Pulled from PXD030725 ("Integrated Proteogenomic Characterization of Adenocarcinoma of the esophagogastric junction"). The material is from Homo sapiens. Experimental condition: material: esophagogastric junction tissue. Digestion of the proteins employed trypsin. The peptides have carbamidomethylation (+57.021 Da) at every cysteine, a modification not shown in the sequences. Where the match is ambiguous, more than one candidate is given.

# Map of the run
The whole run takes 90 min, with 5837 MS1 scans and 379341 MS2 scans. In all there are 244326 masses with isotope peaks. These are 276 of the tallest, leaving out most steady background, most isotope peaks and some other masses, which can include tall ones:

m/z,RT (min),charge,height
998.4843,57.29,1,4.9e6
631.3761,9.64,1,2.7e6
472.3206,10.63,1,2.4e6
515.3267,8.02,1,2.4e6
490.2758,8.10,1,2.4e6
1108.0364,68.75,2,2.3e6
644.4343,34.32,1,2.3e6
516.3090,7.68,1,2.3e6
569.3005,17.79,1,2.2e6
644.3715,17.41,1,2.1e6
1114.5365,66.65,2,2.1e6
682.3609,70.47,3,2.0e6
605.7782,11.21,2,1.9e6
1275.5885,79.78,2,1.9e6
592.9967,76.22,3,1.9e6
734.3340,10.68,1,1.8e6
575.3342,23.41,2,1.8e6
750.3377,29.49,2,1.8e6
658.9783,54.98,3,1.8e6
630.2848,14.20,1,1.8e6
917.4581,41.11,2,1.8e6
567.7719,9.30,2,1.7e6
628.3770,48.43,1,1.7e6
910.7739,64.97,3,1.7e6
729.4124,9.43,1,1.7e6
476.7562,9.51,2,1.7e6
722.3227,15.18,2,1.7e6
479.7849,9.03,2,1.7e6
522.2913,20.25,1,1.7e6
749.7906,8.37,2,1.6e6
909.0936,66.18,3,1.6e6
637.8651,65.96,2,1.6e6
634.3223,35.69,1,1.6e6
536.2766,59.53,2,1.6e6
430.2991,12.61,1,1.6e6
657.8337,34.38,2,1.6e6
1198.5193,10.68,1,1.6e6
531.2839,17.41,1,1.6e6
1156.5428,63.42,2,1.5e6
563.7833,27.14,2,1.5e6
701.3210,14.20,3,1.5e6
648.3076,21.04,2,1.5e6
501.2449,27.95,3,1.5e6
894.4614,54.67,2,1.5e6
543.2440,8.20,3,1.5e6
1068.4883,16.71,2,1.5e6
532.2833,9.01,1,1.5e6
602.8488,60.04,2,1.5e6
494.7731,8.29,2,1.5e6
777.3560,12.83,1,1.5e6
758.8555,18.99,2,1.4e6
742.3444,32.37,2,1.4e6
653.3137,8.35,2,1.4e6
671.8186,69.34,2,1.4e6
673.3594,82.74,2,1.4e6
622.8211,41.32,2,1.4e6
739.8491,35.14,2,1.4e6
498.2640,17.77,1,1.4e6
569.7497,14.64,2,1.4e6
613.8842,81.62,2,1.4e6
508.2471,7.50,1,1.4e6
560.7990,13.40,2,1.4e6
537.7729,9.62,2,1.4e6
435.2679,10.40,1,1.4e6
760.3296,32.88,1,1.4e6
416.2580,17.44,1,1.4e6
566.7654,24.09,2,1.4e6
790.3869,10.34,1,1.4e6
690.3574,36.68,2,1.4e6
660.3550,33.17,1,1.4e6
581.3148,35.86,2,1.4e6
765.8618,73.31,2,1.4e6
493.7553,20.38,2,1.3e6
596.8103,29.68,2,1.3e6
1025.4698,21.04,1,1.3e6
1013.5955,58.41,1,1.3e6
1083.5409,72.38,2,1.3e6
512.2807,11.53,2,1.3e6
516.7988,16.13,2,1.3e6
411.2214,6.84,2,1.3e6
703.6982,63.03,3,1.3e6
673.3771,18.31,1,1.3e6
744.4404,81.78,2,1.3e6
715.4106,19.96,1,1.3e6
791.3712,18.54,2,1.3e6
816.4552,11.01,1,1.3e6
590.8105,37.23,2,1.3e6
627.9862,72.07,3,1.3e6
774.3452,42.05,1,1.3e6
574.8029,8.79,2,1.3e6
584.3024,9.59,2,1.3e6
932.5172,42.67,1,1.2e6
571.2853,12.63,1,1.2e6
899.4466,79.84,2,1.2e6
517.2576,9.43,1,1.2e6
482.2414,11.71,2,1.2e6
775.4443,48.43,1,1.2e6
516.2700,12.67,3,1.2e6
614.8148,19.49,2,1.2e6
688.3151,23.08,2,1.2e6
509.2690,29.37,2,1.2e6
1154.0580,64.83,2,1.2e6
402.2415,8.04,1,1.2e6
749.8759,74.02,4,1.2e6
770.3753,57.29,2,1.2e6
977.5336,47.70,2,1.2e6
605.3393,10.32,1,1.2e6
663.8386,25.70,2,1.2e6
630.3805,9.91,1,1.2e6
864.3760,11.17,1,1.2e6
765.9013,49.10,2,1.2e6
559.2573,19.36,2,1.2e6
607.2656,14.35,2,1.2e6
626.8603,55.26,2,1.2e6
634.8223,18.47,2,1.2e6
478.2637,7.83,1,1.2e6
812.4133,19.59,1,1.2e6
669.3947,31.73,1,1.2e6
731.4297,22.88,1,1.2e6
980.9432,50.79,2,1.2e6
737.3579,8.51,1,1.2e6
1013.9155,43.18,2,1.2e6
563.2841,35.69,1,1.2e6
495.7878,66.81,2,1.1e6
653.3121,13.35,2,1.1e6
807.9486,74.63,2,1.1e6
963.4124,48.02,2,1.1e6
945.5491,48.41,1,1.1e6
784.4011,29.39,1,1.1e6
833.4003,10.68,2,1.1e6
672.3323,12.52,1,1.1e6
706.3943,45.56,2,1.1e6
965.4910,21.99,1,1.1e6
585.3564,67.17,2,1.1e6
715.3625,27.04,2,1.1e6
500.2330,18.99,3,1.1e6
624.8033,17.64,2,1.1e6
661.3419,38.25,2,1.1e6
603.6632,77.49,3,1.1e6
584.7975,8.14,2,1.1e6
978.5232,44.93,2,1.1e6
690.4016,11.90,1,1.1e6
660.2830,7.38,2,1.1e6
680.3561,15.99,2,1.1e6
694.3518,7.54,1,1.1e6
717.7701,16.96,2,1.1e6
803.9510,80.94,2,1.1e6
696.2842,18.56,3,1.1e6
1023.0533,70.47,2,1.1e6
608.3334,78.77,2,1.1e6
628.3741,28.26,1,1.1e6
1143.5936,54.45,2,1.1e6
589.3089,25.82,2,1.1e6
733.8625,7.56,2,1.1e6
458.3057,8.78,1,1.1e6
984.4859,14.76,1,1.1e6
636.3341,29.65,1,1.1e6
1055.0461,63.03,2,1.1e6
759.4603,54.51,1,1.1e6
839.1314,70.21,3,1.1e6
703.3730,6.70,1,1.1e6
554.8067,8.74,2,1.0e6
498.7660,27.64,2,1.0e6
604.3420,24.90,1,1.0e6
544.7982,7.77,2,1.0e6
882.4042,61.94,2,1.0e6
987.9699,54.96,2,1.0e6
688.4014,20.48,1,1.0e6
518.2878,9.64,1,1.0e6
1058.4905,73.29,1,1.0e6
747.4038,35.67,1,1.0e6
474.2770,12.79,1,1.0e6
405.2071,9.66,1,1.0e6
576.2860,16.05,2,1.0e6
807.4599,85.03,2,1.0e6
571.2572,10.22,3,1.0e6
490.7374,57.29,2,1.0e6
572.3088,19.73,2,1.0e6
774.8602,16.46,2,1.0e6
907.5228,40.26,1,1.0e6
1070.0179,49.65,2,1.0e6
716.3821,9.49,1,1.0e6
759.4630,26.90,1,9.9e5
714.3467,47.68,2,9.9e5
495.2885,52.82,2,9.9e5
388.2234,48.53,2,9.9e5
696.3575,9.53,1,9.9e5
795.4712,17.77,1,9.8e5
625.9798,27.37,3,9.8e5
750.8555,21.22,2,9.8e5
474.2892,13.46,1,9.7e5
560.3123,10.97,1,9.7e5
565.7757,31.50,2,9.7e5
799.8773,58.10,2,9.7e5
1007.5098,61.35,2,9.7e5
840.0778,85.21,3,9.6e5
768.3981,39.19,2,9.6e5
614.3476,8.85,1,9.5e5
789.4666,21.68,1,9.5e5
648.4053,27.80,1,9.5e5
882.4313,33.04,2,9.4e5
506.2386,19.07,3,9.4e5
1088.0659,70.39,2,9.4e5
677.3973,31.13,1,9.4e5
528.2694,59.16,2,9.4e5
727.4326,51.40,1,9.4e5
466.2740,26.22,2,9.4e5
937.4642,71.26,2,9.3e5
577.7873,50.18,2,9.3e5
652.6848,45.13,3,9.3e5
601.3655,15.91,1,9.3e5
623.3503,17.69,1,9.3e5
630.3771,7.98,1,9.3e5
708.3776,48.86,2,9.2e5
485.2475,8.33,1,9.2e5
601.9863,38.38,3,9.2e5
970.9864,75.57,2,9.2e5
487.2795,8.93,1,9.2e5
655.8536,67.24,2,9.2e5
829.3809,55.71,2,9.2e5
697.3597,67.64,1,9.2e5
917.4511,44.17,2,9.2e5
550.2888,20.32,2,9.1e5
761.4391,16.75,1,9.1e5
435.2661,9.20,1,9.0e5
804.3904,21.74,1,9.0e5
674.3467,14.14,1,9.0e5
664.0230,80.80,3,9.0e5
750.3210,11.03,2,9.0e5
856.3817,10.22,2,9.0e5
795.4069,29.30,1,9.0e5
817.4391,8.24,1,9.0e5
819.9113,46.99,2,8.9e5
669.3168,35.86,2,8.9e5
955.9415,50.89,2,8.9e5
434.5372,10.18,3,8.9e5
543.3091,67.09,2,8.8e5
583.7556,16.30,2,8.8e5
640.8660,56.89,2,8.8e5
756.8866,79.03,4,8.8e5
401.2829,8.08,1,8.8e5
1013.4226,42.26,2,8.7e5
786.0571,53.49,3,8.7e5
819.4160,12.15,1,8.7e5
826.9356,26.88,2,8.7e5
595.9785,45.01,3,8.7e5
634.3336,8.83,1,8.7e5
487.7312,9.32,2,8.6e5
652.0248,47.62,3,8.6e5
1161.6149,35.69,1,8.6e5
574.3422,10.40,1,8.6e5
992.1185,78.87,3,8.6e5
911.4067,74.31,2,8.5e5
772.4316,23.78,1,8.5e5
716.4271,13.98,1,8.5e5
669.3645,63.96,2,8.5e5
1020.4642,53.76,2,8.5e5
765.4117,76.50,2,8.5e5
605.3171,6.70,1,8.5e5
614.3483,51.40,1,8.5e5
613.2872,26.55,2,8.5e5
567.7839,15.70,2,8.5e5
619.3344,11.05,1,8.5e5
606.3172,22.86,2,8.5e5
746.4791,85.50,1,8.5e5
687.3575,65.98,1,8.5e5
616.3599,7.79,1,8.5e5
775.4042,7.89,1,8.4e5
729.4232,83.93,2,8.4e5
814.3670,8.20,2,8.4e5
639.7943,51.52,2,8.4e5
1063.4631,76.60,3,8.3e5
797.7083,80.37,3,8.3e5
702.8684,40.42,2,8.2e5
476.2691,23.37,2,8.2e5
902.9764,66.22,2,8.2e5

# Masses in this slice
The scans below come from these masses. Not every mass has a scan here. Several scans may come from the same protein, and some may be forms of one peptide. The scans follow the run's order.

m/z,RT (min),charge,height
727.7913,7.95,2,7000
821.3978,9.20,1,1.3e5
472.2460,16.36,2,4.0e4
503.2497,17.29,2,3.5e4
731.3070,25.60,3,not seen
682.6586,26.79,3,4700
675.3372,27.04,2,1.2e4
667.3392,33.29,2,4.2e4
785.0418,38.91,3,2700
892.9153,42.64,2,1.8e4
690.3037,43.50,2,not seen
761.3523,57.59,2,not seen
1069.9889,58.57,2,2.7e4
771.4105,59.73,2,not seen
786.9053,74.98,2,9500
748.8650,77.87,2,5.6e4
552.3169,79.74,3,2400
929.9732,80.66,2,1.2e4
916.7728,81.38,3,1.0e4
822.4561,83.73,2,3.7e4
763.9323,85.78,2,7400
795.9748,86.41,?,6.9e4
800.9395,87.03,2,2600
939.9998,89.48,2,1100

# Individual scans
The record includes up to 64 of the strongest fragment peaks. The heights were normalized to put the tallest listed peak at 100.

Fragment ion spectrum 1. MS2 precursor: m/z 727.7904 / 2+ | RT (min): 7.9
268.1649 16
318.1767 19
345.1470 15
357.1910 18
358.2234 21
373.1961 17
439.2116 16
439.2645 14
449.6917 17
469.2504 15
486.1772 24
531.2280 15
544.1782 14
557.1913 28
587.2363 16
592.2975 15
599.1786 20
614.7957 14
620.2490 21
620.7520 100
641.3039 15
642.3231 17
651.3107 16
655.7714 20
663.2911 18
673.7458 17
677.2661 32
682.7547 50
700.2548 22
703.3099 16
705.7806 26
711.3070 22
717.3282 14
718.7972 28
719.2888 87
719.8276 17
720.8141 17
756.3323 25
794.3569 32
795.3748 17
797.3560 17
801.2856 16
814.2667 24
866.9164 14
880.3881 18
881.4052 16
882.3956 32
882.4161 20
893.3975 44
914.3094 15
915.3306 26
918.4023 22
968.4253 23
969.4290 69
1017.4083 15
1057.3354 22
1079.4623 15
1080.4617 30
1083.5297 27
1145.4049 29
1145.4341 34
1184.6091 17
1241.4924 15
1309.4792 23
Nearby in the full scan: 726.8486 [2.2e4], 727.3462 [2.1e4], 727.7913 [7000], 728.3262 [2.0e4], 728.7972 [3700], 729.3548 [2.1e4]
Fragment annotation:
y3	439.2116
y5	641.3039
y6	756.3323
y7	893.3975
y9	1079.4623
y10^2	620.2490
y11^2	677.2661
b7	814.2667
b8	915.3306
b10	1145.4049
y9-18^2	531.2280
b5-18	544.1782
precursor-18^2	718.7972
precursor-17^2	719.2888
Assignment: TNCGEHDTTEYK [confident, 99%]
Source protein: Tyrosine-protein phosphatase non-receptor type 6 (PTPN6, P29350)

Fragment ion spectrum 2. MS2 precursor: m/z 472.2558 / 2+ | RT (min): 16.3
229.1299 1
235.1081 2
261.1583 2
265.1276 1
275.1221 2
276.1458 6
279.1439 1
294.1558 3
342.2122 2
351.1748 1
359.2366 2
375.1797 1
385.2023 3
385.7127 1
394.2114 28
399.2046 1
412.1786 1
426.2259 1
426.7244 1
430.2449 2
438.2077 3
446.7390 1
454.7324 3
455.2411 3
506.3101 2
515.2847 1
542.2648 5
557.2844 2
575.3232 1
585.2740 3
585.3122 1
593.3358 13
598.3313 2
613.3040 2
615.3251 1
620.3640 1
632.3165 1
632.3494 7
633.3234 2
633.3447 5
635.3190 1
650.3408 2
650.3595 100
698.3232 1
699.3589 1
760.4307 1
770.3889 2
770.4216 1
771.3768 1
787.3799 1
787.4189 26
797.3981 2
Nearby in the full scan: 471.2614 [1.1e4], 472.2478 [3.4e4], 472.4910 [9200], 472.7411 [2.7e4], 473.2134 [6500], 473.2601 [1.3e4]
Fragment annotation:
y3	359.2366
y4	506.3101
y5	593.3358
y6	650.3595
y7	787.4189
y7^2	394.2114
b3	294.1558
b4	351.1748
b5	438.2077
b6	585.2740
b8^2	385.2023
y2-17	229.1299
y3-17	342.2122
y5-18	575.3232
y6-18	632.3494
y7-17	770.3889
b3-18	276.1458
a6	557.2844
int SF	235.1081
int FL	261.1583
Assignment: GVHGSFLAR [confident, 99%]
Source protein: Tyrosine-protein phosphatase non-receptor type 6 (PTPN6, P29350)

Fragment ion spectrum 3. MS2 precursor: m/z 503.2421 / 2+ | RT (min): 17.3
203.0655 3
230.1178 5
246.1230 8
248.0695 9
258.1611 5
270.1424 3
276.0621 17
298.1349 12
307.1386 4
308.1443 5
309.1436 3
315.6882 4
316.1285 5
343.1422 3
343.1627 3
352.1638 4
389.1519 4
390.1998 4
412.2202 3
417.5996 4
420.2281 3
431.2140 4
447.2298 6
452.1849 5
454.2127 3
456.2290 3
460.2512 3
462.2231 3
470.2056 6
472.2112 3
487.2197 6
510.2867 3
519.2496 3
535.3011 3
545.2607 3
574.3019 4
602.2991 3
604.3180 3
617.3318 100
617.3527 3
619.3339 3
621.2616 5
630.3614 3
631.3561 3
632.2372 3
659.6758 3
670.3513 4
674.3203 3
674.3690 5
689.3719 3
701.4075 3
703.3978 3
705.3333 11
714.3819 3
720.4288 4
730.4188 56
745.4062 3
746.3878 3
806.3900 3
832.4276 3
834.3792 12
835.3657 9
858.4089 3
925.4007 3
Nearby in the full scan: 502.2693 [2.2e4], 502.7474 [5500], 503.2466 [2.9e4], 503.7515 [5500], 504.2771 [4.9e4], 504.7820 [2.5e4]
Fragment annotation: none
Assignment: no confident match

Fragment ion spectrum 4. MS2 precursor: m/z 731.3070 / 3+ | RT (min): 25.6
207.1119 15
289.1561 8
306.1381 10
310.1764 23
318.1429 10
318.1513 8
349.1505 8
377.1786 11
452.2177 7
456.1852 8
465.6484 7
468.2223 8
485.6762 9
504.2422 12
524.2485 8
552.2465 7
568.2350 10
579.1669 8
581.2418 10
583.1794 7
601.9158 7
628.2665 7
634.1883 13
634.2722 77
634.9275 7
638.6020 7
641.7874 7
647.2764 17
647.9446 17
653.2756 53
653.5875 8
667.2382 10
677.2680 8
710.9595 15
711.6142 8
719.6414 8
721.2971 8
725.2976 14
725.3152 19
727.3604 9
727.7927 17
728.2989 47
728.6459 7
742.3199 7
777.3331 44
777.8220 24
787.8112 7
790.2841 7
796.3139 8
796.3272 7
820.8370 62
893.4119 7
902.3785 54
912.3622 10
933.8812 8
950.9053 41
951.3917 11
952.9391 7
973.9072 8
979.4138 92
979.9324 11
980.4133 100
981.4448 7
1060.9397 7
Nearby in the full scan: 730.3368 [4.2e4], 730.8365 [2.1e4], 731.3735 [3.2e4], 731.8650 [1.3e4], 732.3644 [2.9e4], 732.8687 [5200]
Fragment annotation:
y2	310.1764
y7	893.4119
y11^2	677.2680
y12^2	727.7927
y13^2	777.3331
y14^2	820.8370
y15^2	902.3785
y16^2	950.9053
y16^3	634.2722
y17^2	979.4138
y17^3	653.2756
y18^2	1060.9397
b5	552.2465
a2	207.1119
a5	524.2485
precursor-18^3	725.3152
int YGP	318.1429
Assignment: AYGPYSVTNCGEHDTTEYK [confident, 99%]
Source protein: Tyrosine-protein phosphatase non-receptor type 6 (PTPN6, P29350)

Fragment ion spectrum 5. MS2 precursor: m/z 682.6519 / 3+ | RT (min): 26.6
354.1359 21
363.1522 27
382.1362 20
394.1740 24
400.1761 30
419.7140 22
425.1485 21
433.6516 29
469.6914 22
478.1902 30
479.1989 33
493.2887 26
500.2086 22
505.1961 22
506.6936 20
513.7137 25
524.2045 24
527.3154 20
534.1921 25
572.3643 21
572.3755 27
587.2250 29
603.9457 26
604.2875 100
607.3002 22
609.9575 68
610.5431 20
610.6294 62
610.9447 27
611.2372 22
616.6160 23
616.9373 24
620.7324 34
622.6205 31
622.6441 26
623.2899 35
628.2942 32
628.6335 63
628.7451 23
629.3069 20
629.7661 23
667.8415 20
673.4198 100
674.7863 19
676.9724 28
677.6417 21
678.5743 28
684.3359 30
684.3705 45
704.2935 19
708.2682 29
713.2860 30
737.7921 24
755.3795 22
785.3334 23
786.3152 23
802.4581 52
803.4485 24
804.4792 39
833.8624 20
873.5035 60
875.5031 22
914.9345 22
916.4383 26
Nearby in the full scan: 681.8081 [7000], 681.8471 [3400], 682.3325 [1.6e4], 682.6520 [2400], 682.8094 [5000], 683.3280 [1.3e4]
Fragment annotation:
y5	572.3755
y6	673.4198
y7	802.4581
y8	873.5035
b2	382.1362
b5	713.2860
b10^2	587.2250
b13^2	737.7921
y15-18^2	755.3795
b14-18^2	785.3334
precursor-17^3	676.9724
Assignment: W[Dioxidation]YHGHMSGGQAETLLQAK [unlikely, 35%]
Source protein: Tyrosine-protein phosphatase non-receptor type 6 (PTPN6, P29350), if the peptide is right

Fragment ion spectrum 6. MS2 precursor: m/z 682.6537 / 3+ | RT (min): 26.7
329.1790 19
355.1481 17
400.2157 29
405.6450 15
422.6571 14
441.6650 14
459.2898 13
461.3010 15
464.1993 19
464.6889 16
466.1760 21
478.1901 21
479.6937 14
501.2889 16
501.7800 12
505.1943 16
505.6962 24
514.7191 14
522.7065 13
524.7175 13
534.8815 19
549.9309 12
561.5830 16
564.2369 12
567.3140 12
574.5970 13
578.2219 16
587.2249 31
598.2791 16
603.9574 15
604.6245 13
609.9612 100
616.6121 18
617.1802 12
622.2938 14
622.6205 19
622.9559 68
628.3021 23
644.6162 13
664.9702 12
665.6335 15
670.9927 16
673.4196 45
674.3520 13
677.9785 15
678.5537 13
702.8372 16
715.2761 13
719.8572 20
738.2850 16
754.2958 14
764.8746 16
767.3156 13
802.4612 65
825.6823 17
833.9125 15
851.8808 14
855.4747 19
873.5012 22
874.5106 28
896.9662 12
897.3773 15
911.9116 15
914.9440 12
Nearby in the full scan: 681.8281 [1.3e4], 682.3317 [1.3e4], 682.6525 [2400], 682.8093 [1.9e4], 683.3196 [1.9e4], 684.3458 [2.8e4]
Fragment annotation:
y4	459.2898
y6	673.4196
y7	802.4612
y8	873.5012
y17^3	609.9612
b6^2	422.6571
b7^2	466.1760
b10^2	587.2249
y3-17	329.1790
b10-18^2	578.2219
Assignment: W[Dioxidation]YHGHMSGGQAETLLQAK [unlikely, 30%]
Source protein: Tyrosine-protein phosphatase non-receptor type 6 (PTPN6, P29350), if the peptide is right

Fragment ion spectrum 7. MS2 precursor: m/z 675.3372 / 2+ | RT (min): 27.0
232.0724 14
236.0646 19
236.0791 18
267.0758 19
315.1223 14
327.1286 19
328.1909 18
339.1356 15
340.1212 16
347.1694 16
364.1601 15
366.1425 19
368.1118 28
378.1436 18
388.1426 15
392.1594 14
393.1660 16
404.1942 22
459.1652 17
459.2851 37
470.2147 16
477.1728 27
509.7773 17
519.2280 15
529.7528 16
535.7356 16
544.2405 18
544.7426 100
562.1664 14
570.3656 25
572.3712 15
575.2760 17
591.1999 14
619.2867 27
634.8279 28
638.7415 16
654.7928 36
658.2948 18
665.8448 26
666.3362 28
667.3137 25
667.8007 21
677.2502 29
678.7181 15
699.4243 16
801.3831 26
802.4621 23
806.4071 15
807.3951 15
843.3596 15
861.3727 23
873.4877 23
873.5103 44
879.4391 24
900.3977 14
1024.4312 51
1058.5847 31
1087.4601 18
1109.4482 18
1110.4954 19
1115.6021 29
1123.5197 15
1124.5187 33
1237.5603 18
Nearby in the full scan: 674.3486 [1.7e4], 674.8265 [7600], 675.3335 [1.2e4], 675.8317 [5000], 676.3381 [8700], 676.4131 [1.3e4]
Fragment annotation:
y4	459.2851
y5	572.3712
y7	802.4621
y8	873.5103
y10	1058.5847
y11	1115.6021
b5	477.1728
b7	677.2502
b5-18	459.1652
precursor-18^2	666.3362
Assignment: M[Oxidation]SGGQAETLLQAK [confident, 99%]
Source protein: Tyrosine-protein phosphatase non-receptor type 6 (PTPN6, P29350)

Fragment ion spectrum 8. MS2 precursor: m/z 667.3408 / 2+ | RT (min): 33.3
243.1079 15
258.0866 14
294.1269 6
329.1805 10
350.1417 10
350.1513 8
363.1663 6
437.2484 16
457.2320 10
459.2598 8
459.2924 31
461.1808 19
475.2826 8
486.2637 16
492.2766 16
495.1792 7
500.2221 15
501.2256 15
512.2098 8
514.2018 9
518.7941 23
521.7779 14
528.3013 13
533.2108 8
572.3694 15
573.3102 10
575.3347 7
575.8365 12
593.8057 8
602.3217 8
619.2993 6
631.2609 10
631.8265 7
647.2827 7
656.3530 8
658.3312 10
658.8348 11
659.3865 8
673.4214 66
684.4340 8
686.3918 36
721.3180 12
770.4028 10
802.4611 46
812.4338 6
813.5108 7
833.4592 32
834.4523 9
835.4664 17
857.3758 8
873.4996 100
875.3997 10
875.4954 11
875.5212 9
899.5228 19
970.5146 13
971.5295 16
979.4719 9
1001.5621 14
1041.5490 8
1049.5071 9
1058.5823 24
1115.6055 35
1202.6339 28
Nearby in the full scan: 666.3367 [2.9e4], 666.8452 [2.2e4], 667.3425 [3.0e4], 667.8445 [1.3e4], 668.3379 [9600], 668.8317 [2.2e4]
Relative to scan 7, the neutral mass is about 15.99 Da lighter. Recurring here: that scan's y4, y5, y7, y8, y10 and y11. Moved by the same mass: scan 7's b5 to 461.1808.
Fragment annotation:
y4	459.2924
y5	572.3694
y6	673.4214
y7	802.4611
y8	873.4996
y8^2	437.2484
y9	1001.5621
y10	1058.5823
y11	1115.6055
y12	1202.6339
b5	461.1808
b9	875.3997
y3-17	329.1805
y9-18^2	492.2766
y10-17	1041.5490
b3-18	258.0866
b6-18	514.2018
b9-18	857.3758
precursor-18^2	658.3312
precursor-17^2	658.8348
int GGQ	243.1079
Assignment: MSGGQAETLLQAK [confident, 99%]
Source protein: Tyrosine-protein phosphatase non-receptor type 6 (PTPN6, P29350)

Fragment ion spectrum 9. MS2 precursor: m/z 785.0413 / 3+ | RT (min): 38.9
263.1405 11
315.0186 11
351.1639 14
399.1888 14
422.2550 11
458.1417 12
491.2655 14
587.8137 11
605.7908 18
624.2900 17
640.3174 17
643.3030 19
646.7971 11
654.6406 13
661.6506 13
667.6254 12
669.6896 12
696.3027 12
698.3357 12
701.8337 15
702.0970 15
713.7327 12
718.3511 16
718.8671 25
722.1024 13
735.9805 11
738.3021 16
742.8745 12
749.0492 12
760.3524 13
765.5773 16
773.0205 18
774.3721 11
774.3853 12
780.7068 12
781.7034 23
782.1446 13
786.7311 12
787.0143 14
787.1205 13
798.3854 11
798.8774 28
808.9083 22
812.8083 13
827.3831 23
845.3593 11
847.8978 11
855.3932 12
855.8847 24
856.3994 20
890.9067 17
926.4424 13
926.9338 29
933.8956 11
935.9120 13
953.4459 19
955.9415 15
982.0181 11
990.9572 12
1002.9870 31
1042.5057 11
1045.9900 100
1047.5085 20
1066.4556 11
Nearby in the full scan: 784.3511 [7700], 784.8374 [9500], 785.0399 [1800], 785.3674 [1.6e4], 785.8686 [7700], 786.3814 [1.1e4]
Fragment annotation:
y18^2	1045.9900
b2	263.1405
b6	738.3021
b13^2	760.3524
Assignment: YVSVCEGPLKEQEWNTTNAK [possible, 60%]
Source protein: RAB7A-interacting MON1-CCZ1 complex subunit 1 (RIMOC1, A6NDU8), if the peptide is right

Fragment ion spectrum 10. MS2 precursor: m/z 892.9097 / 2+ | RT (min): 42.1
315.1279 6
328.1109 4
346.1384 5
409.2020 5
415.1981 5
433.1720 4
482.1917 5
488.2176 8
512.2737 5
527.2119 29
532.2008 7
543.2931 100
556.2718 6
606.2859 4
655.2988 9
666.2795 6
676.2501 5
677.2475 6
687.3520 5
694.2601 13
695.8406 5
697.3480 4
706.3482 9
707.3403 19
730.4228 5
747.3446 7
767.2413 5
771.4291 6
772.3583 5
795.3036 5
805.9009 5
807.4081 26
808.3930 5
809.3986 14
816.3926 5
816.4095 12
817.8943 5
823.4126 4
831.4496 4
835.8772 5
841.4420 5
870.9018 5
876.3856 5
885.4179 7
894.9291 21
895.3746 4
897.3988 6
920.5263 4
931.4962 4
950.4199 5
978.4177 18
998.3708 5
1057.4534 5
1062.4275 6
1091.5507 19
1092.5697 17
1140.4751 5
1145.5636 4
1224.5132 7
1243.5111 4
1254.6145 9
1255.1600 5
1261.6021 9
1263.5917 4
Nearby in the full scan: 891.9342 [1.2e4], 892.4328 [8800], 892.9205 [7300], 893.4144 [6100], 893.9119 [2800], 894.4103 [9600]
Fragment annotation:
y5	543.2931
y6	706.3482
y7	807.4081
y10	1091.5507
y11	1254.6145
b3	315.1279
b6	694.2601
b9	978.4177
b6-18	676.2501
b6-17	677.2475
b10-17	1062.4275
b11-18	1224.5132
a9	950.4199
Assignment: GQESEYGNITYPPAMK [probable, 90%]
Source protein: Tyrosine-protein phosphatase non-receptor type 6 (PTPN6, P29350)

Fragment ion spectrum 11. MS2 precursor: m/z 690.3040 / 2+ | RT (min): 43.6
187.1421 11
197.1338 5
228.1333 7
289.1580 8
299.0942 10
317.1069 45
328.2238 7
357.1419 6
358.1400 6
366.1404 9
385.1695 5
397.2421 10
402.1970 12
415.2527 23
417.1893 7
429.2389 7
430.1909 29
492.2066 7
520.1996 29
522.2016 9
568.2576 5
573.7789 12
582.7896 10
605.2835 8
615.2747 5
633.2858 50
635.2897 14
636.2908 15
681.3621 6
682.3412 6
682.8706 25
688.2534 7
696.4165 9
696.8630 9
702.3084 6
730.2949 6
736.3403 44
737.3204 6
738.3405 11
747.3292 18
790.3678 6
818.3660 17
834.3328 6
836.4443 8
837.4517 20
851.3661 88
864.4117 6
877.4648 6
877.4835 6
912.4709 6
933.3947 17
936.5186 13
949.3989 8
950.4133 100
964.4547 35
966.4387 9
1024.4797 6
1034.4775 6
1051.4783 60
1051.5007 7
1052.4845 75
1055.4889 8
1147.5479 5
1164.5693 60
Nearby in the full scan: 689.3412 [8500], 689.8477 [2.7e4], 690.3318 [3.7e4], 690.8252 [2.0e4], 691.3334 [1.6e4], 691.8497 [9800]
Fragment annotation:
y9	950.4133
b3	317.1069
b4	430.1909
b9	949.3989
y9-17	933.3947
b3-18	299.0942
a4	402.1970
Assignment: DSNIPGSDYINAN [possible, 55%]
Source protein: Tyrosine-protein phosphatase non-receptor type 6 (PTPN6, P29350), if the peptide is right

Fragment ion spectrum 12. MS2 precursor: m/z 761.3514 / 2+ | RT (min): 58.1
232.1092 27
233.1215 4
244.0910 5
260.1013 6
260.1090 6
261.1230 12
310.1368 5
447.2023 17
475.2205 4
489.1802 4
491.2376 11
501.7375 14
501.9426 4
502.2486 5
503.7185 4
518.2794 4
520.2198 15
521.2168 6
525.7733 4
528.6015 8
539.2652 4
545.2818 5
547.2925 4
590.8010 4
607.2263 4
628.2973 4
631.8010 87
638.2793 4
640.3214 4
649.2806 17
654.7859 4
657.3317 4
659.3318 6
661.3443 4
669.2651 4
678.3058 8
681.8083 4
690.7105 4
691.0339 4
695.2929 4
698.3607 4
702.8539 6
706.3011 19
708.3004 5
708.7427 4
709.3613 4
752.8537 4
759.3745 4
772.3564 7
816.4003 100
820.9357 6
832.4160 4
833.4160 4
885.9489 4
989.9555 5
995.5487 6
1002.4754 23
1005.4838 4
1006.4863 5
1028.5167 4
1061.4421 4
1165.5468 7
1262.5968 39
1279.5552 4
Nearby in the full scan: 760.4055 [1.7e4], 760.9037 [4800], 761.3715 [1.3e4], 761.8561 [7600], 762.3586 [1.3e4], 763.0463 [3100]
Fragment annotation:
y4	491.2376
y7	816.4003
y8	1002.4754
y8^2	501.7375
y9	1165.5468
y10	1262.5968
y10^2	631.8010
b2	260.1090
b4	520.2198
b5	706.3011
a2	232.1092
a5	678.3058
int PY	261.1230
int PYW	447.2023
Assignment: CVPYWPEVGMQR [probable, 90%]
Source protein: Tyrosine-protein phosphatase non-receptor type 6 (PTPN6, P29350)

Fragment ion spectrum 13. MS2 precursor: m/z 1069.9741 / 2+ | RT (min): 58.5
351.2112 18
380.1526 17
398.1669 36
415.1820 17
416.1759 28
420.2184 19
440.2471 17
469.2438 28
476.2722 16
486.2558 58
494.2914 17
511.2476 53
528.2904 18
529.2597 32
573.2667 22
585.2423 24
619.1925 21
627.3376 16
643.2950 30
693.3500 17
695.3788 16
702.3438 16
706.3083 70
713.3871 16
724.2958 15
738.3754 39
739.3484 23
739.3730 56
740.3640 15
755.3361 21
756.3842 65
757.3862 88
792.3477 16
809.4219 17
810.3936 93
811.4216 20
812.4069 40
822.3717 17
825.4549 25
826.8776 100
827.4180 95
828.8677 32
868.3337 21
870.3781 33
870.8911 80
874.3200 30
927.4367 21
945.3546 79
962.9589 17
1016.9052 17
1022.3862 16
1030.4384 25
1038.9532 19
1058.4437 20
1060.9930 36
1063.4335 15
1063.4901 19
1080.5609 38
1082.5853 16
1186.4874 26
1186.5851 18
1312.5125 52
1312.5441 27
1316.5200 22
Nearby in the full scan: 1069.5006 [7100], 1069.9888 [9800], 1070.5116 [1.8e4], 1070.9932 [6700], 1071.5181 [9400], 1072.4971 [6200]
Fragment annotation:
y5	706.3083
y10	1312.5125
b4	416.1759
b5	529.2597
b6	643.2950
b7	756.3842
b8	827.4180
b4-18	398.1669
b5-18	511.2476
b7-18	738.3754
b7-17	739.3484
b8-17	810.3936
Assignment: EANTLNLAPYDACWNACR [probable, 90%]
Source protein: Translation initiation factor eIF2B subunit gamma (EIF2B3, Q9NR50)
Probable co-eluting peptide: VDALSPQLQQLACECYSR (2+, m/z 1069.50): b5 486.2558, y4 585.2423, y7 945.3546, b10 1080.5609, y9 1186.4874

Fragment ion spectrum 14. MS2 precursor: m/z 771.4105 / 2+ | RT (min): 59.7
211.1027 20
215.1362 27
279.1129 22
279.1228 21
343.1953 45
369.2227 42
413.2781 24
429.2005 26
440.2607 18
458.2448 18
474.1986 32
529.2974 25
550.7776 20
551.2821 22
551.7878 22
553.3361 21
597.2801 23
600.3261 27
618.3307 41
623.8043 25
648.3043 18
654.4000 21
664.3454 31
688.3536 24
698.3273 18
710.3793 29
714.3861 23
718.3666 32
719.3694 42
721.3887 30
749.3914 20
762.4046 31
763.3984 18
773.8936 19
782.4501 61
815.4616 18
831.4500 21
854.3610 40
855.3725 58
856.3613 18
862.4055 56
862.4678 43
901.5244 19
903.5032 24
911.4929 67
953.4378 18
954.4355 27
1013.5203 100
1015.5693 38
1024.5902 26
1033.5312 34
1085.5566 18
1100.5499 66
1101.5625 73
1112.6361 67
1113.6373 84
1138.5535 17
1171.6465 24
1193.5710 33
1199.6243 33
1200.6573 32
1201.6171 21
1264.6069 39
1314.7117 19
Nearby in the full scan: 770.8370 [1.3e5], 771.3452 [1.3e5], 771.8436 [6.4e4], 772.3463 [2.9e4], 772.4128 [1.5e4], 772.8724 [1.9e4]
Fragment annotation:
y6	688.3536
y9	1013.5203
y10	1100.5499
y10^2	550.7776
y11	1199.6243
y11^2	600.3261
y12^2	664.3454
b2	215.1362
b3	343.1953
b5	529.2974
precursor-18^2	762.4046
y10^2 13C	551.2821
y10^2 13C2	551.7878
y10 13C	1101.5625
Assignment: TLQVSPLDN[Deamidated]GDLIR [possible, 55%]
Source protein: Tyrosine-protein phosphatase non-receptor type 6 (PTPN6, P29350), if the peptide is right

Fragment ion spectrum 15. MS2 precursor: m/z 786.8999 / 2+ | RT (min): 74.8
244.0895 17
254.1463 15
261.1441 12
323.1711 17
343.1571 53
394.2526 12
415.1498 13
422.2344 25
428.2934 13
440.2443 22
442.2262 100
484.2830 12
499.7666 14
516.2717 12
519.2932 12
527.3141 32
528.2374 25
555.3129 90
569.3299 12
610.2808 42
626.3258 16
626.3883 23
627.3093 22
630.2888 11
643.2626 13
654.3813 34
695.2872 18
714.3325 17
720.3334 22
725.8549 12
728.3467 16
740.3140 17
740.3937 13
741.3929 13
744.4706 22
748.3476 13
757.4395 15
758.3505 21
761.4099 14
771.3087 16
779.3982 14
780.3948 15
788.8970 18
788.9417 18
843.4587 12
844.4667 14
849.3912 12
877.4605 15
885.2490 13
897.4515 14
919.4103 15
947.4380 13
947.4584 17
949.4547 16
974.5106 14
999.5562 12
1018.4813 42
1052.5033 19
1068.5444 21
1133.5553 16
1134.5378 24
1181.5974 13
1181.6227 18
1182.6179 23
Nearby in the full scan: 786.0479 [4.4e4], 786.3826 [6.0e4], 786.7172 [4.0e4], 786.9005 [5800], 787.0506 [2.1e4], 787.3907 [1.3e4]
Fragment annotation:
y2	261.1441
y6	748.3476
y8	919.4103
y9	1018.4813
b3	343.1571
b4	442.2262
b5	555.3129
b6	654.3813
b10	1068.5444
b11	1181.6227
a5	527.3141
a6	626.3883
b11 13C	1182.6179
Assignment: VNEVIVGNDQLMEI [confident, 99%]
Source protein: Translation initiation factor eIF2B subunit gamma (EIF2B3, Q9NR50)

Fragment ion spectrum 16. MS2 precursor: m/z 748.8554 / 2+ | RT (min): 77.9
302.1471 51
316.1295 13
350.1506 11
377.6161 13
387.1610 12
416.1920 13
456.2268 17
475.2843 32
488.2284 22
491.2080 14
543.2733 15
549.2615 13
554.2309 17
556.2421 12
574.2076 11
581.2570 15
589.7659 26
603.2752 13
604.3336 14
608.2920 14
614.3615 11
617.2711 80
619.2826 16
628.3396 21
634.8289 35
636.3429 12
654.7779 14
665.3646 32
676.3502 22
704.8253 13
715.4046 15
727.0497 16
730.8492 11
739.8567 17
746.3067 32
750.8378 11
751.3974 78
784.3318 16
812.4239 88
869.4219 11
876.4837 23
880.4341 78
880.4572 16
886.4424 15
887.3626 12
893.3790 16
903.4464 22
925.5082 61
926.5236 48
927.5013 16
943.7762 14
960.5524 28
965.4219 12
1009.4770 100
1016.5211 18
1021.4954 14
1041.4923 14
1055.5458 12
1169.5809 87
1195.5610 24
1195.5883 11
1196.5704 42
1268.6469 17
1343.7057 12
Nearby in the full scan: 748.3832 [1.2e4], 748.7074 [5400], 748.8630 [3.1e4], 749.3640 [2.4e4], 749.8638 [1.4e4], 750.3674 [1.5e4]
Fragment annotation:
y4	475.2843
y5	604.3336
y6	751.3974
y7	880.4341
y8	1009.4770
y9	1195.5610
b3	302.1471
b4	488.2284
b5	617.2711
b6	746.3067
b7	893.3790
y9-17^2	589.7659
precursor-18^2	739.8567
Assignment: [Delta:H(2)C(2)]-AGFWEEFESLQK [probable, 90%]
Source protein: Tyrosine-protein phosphatase non-receptor type 6 (PTPN6, P29350)

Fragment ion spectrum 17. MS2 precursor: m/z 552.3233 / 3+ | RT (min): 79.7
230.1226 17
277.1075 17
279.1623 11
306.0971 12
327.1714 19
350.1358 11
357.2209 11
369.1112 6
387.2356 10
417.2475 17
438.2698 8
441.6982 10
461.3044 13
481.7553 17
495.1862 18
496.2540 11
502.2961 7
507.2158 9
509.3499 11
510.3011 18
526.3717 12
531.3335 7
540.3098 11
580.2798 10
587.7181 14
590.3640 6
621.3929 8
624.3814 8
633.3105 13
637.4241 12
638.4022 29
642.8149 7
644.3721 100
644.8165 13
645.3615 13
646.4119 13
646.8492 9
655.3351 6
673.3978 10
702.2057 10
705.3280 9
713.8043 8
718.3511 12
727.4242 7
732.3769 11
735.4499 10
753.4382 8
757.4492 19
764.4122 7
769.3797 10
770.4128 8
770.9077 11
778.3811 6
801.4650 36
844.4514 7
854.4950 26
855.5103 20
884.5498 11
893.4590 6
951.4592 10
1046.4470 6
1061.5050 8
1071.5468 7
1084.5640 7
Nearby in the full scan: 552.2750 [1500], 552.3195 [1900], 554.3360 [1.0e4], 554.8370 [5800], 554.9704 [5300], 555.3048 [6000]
Fragment annotation:
y3	417.2475
y5	644.3721
y6	757.4492
y7	854.4950
b5	638.4022
b6	801.4650
int PLNL	438.2698
Assignment: KPLIWYPLNLLER [likely, 80%]
Source protein: Translation initiation factor eIF2B subunit gamma (EIF2B3, Q9NR50), if the peptide is right

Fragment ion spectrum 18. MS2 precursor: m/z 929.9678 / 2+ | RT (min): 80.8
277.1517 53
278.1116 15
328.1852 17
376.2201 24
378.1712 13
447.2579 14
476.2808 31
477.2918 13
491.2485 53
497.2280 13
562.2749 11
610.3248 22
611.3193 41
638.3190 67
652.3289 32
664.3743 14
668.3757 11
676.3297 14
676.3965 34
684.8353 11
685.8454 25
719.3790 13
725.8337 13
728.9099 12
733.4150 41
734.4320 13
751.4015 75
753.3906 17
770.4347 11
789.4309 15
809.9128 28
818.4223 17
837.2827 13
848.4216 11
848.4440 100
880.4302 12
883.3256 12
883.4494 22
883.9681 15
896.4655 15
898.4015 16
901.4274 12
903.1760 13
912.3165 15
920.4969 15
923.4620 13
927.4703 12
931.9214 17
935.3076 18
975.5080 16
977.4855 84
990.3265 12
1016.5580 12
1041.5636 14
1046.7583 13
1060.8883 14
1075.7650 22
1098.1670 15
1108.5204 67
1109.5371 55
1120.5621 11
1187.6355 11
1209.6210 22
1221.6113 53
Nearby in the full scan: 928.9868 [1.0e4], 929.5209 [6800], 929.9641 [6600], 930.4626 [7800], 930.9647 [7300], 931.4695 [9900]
Fragment annotation:
y4	476.2808
y6	676.3965
y7	733.4150
y8	848.4440
y9	977.4855
y10	1108.5204
y11	1221.6113
y11^2	611.3193
y12^2	684.8353
b2	277.1517
b3	376.2201
b4	491.2485
b5	638.3190
b6	751.4015
y12-17^2	676.3297
a5	610.3248
int IVD	328.1852
Assignment: YIVDFLMEN[Deamidated]GSITSIR [confident, 99%]
Source protein: Translation initiation factor eIF2B subunit gamma (EIF2B3, Q9NR50)

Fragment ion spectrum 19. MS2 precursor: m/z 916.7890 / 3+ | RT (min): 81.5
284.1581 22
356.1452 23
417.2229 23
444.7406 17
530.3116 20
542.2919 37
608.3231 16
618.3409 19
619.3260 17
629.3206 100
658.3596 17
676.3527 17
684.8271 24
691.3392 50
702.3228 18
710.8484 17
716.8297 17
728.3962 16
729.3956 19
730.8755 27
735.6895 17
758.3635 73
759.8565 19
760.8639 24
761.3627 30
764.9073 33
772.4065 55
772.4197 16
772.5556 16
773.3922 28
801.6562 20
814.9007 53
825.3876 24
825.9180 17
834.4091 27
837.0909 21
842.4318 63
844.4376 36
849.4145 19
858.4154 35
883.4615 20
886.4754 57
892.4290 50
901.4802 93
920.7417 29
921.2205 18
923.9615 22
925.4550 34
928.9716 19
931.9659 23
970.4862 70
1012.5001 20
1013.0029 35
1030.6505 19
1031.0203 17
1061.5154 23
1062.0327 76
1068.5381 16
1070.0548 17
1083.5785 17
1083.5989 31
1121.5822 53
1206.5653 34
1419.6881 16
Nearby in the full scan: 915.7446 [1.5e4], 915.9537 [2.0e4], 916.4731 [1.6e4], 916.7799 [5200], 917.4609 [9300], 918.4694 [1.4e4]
Fragment annotation:
y3	417.2229
y4	530.3116
y5	658.3596
y6	773.3922
y7	886.4754
y14^2	772.4197
y17^2	928.9716
b8	892.4290
b15^2	758.3635
b16^2	814.9007
b17^2	858.4154
b18^2	931.9659
y10-18^2	608.3231
b17-18^2	849.4145
int VPS	284.1581
Assignment: LSWPDHGVPSEPGGVLSFLDQINQR [probable, 90%]
Source protein: Tyrosine-protein phosphatase non-receptor type 6 (PTPN6, P29350)

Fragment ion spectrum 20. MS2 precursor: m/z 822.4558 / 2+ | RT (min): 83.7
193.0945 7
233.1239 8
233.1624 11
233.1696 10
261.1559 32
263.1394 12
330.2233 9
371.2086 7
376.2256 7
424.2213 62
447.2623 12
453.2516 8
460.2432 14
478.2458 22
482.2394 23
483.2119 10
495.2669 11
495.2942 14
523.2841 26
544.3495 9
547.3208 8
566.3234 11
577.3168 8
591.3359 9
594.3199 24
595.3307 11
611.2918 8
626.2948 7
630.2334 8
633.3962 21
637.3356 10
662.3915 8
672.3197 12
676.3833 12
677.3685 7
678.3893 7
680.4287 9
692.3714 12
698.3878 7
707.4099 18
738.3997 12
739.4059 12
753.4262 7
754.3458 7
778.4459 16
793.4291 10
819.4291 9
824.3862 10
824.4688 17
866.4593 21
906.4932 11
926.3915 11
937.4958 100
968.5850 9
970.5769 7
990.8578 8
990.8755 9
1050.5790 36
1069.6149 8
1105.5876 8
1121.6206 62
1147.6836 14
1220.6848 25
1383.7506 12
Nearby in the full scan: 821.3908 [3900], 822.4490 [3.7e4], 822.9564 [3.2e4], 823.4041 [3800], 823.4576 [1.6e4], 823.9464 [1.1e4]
Fragment annotation:
y4	478.2458
y5	591.3359
y6	738.3997
y7	866.4593
y8	937.4958
y9	1050.5790
y10	1121.6206
y11	1220.6848
y12	1383.7506
y12^2	692.3714
b2	261.1559
b3	424.2213
b4	523.2841
b5	594.3199
b6	707.4099
b7	778.4459
b8	906.4932
y4-18	460.2432
a2	233.1624
a4	495.2942
int YV	263.1394
Assignment: FIYVAIAQFIETTK [confident, 99%]
Source protein: Tyrosine-protein phosphatase non-receptor type 6 (PTPN6, P29350)

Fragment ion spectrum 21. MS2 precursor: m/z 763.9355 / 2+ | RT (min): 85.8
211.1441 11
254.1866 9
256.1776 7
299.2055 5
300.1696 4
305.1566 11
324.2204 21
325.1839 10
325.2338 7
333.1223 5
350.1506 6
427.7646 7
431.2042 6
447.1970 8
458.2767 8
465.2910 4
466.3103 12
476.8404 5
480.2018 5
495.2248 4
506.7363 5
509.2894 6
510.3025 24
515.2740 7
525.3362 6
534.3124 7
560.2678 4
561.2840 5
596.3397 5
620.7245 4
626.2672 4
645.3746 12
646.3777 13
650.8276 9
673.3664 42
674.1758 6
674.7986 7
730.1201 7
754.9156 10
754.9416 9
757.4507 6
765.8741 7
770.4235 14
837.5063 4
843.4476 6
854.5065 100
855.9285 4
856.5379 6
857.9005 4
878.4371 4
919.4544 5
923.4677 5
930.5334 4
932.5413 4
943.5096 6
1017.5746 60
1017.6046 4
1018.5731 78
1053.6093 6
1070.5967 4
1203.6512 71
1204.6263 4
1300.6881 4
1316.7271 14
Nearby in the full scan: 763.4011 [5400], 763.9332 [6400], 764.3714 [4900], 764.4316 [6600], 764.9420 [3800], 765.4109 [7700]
Fragment annotation:
y6	757.4507
y7	854.5065
y7^2	427.7646
y8	1017.5746
y8^2	509.2894
y9	1203.6512
y10	1316.7271
b2	211.1441
b4	510.3025
b5	673.3664
b6	770.4235
a5	645.3746
precursor-18^2	754.9416
int IW	300.1696
int PLN	325.1839
int WY	350.1506
Assignment: PLIWYPLNLLER [probable, 85%]
Source protein: Translation initiation factor eIF2B subunit gamma (EIF2B3, Q9NR50)

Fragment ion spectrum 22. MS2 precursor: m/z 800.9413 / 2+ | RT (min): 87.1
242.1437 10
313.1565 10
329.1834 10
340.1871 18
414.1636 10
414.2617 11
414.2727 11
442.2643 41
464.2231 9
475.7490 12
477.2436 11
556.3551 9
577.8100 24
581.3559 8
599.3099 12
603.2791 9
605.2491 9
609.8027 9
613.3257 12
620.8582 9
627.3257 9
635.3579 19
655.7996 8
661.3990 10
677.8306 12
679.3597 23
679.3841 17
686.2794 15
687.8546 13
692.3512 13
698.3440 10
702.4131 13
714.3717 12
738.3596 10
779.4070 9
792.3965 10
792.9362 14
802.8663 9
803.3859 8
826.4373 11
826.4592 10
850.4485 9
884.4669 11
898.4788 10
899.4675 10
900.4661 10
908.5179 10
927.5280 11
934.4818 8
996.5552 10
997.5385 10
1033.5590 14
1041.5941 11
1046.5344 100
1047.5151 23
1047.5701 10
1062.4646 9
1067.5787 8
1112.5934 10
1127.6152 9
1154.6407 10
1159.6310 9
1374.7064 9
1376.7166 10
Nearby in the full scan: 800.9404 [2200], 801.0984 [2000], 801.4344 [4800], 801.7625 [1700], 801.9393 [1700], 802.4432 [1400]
Fragment annotation:
y8	899.4675
y9	1046.5344
y10	1159.6310
y13	1374.7064
y13^2	687.8546
b5	442.2643
b7	702.4131
b11	1154.6407
b11^2	577.8100
a5	414.2727
int LSAG	329.1834
y8 13C	900.4661
Assignment: LLSAGIFSDIHLLAM [possible, 60%]
Source protein: RAB7A-interacting MON1-CCZ1 complex subunit 1 (RIMOC1, A6NDU8), if the peptide is right

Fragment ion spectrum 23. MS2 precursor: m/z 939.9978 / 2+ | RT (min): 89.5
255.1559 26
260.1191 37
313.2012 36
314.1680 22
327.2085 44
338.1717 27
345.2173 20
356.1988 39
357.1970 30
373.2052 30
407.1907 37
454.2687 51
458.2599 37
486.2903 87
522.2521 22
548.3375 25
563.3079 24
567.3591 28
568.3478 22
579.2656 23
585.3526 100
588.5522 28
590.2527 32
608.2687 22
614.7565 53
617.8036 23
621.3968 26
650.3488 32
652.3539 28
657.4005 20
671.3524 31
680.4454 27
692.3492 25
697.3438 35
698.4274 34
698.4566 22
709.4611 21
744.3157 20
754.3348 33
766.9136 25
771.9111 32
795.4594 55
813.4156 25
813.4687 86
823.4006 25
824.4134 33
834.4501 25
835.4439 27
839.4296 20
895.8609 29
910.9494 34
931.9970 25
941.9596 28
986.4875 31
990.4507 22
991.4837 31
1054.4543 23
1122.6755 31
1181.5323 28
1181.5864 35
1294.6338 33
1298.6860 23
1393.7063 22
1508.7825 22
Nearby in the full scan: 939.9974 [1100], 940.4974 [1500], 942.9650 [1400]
Fragment annotation:
y10	1181.5323
y11	1294.6338
y12	1393.7063
y12^2	697.3438
b3	260.1191
b4	373.2052
b5	486.2903
b6	585.3526
b7	698.4566
b8	813.4687
b6-18	567.3591
b7-18	680.4454
b8-18	795.4594
Assignment: TGTIIVIDMLMENISTK [probable, 90%]
Source protein: Tyrosine-protein phosphatase non-receptor type 6 (PTPN6, P29350)

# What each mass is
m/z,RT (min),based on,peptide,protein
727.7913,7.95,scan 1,TNCGEHDTTEYK,PTPN6
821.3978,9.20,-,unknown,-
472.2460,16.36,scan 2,GVHGSFLAR,PTPN6
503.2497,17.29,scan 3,unknown,-
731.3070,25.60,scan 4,AYGPYSVTNCGEHDTTEYK,PTPN6
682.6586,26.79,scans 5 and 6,W[Dioxidation]YHGHMSGGQAETLLQAK (only a guess),"PTPN6, if the peptide is right"
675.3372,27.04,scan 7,M[Oxidation]SGGQAETLLQAK,PTPN6
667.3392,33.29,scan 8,MSGGQAETLLQAK,PTPN6
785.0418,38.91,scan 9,YVSVCEGPLKEQEWNTTNAK (uncertain),"RIMOC1, if the peptide is right"
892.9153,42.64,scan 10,GQESEYGNITYPPAMK,PTPN6
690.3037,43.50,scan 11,DSNIPGSDYINAN (uncertain),"PTPN6, if the peptide is right"
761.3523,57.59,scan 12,CVPYWPEVGMQR,PTPN6
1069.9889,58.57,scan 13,EANTLNLAPYDACWNACR,EIF2B3
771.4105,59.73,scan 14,TLQVSPLDN[Deamidated]GDLIR (uncertain),"PTPN6, if the peptide is right"
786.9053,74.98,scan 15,VNEVIVGNDQLMEI,EIF2B3
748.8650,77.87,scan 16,[Delta:H(2)C(2)]-AGFWEEFESLQK,PTPN6
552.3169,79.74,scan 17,KPLIWYPLNLLER (uncertain),"EIF2B3, if the peptide is right"
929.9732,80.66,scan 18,YIVDFLMEN[Deamidated]GSITSIR,EIF2B3
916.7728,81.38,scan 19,LSWPDHGVPSEPGGVLSFLDQINQR,PTPN6
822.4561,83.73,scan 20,FIYVAIAQFIETTK,PTPN6
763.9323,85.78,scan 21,PLIWYPLNLLER,EIF2B3
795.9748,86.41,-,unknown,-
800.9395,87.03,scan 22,LLSAGIFSDIHLLAM (uncertain),"RIMOC1, if the peptide is right"
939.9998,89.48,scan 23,TGTIIVIDMLMENISTK,PTPN6

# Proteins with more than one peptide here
- Scans 1, 2, 4, 7, 8, 10, 12, 16, 19, 20 and 23: 10 peptides of Tyrosine-protein phosphatase non-receptor type 6 (PTPN6, P29350). These scans cover residues 22-30, 115-127, 242-253, 361-391, 415-439, 460-476, 507-520 and 531-546 of its 595 residues. Scans 5, 6, 11 and 14 may belong here too.
- Scans 13, 15, 18 and 21: 4 peptides of Translation initiation factor eIF2B subunit gamma (EIF2B3, Q9NR50). These scans cover residues 34-45, 210-225, 269-286 and 439-452 of its 452 residues. Scan 17 may belong here too.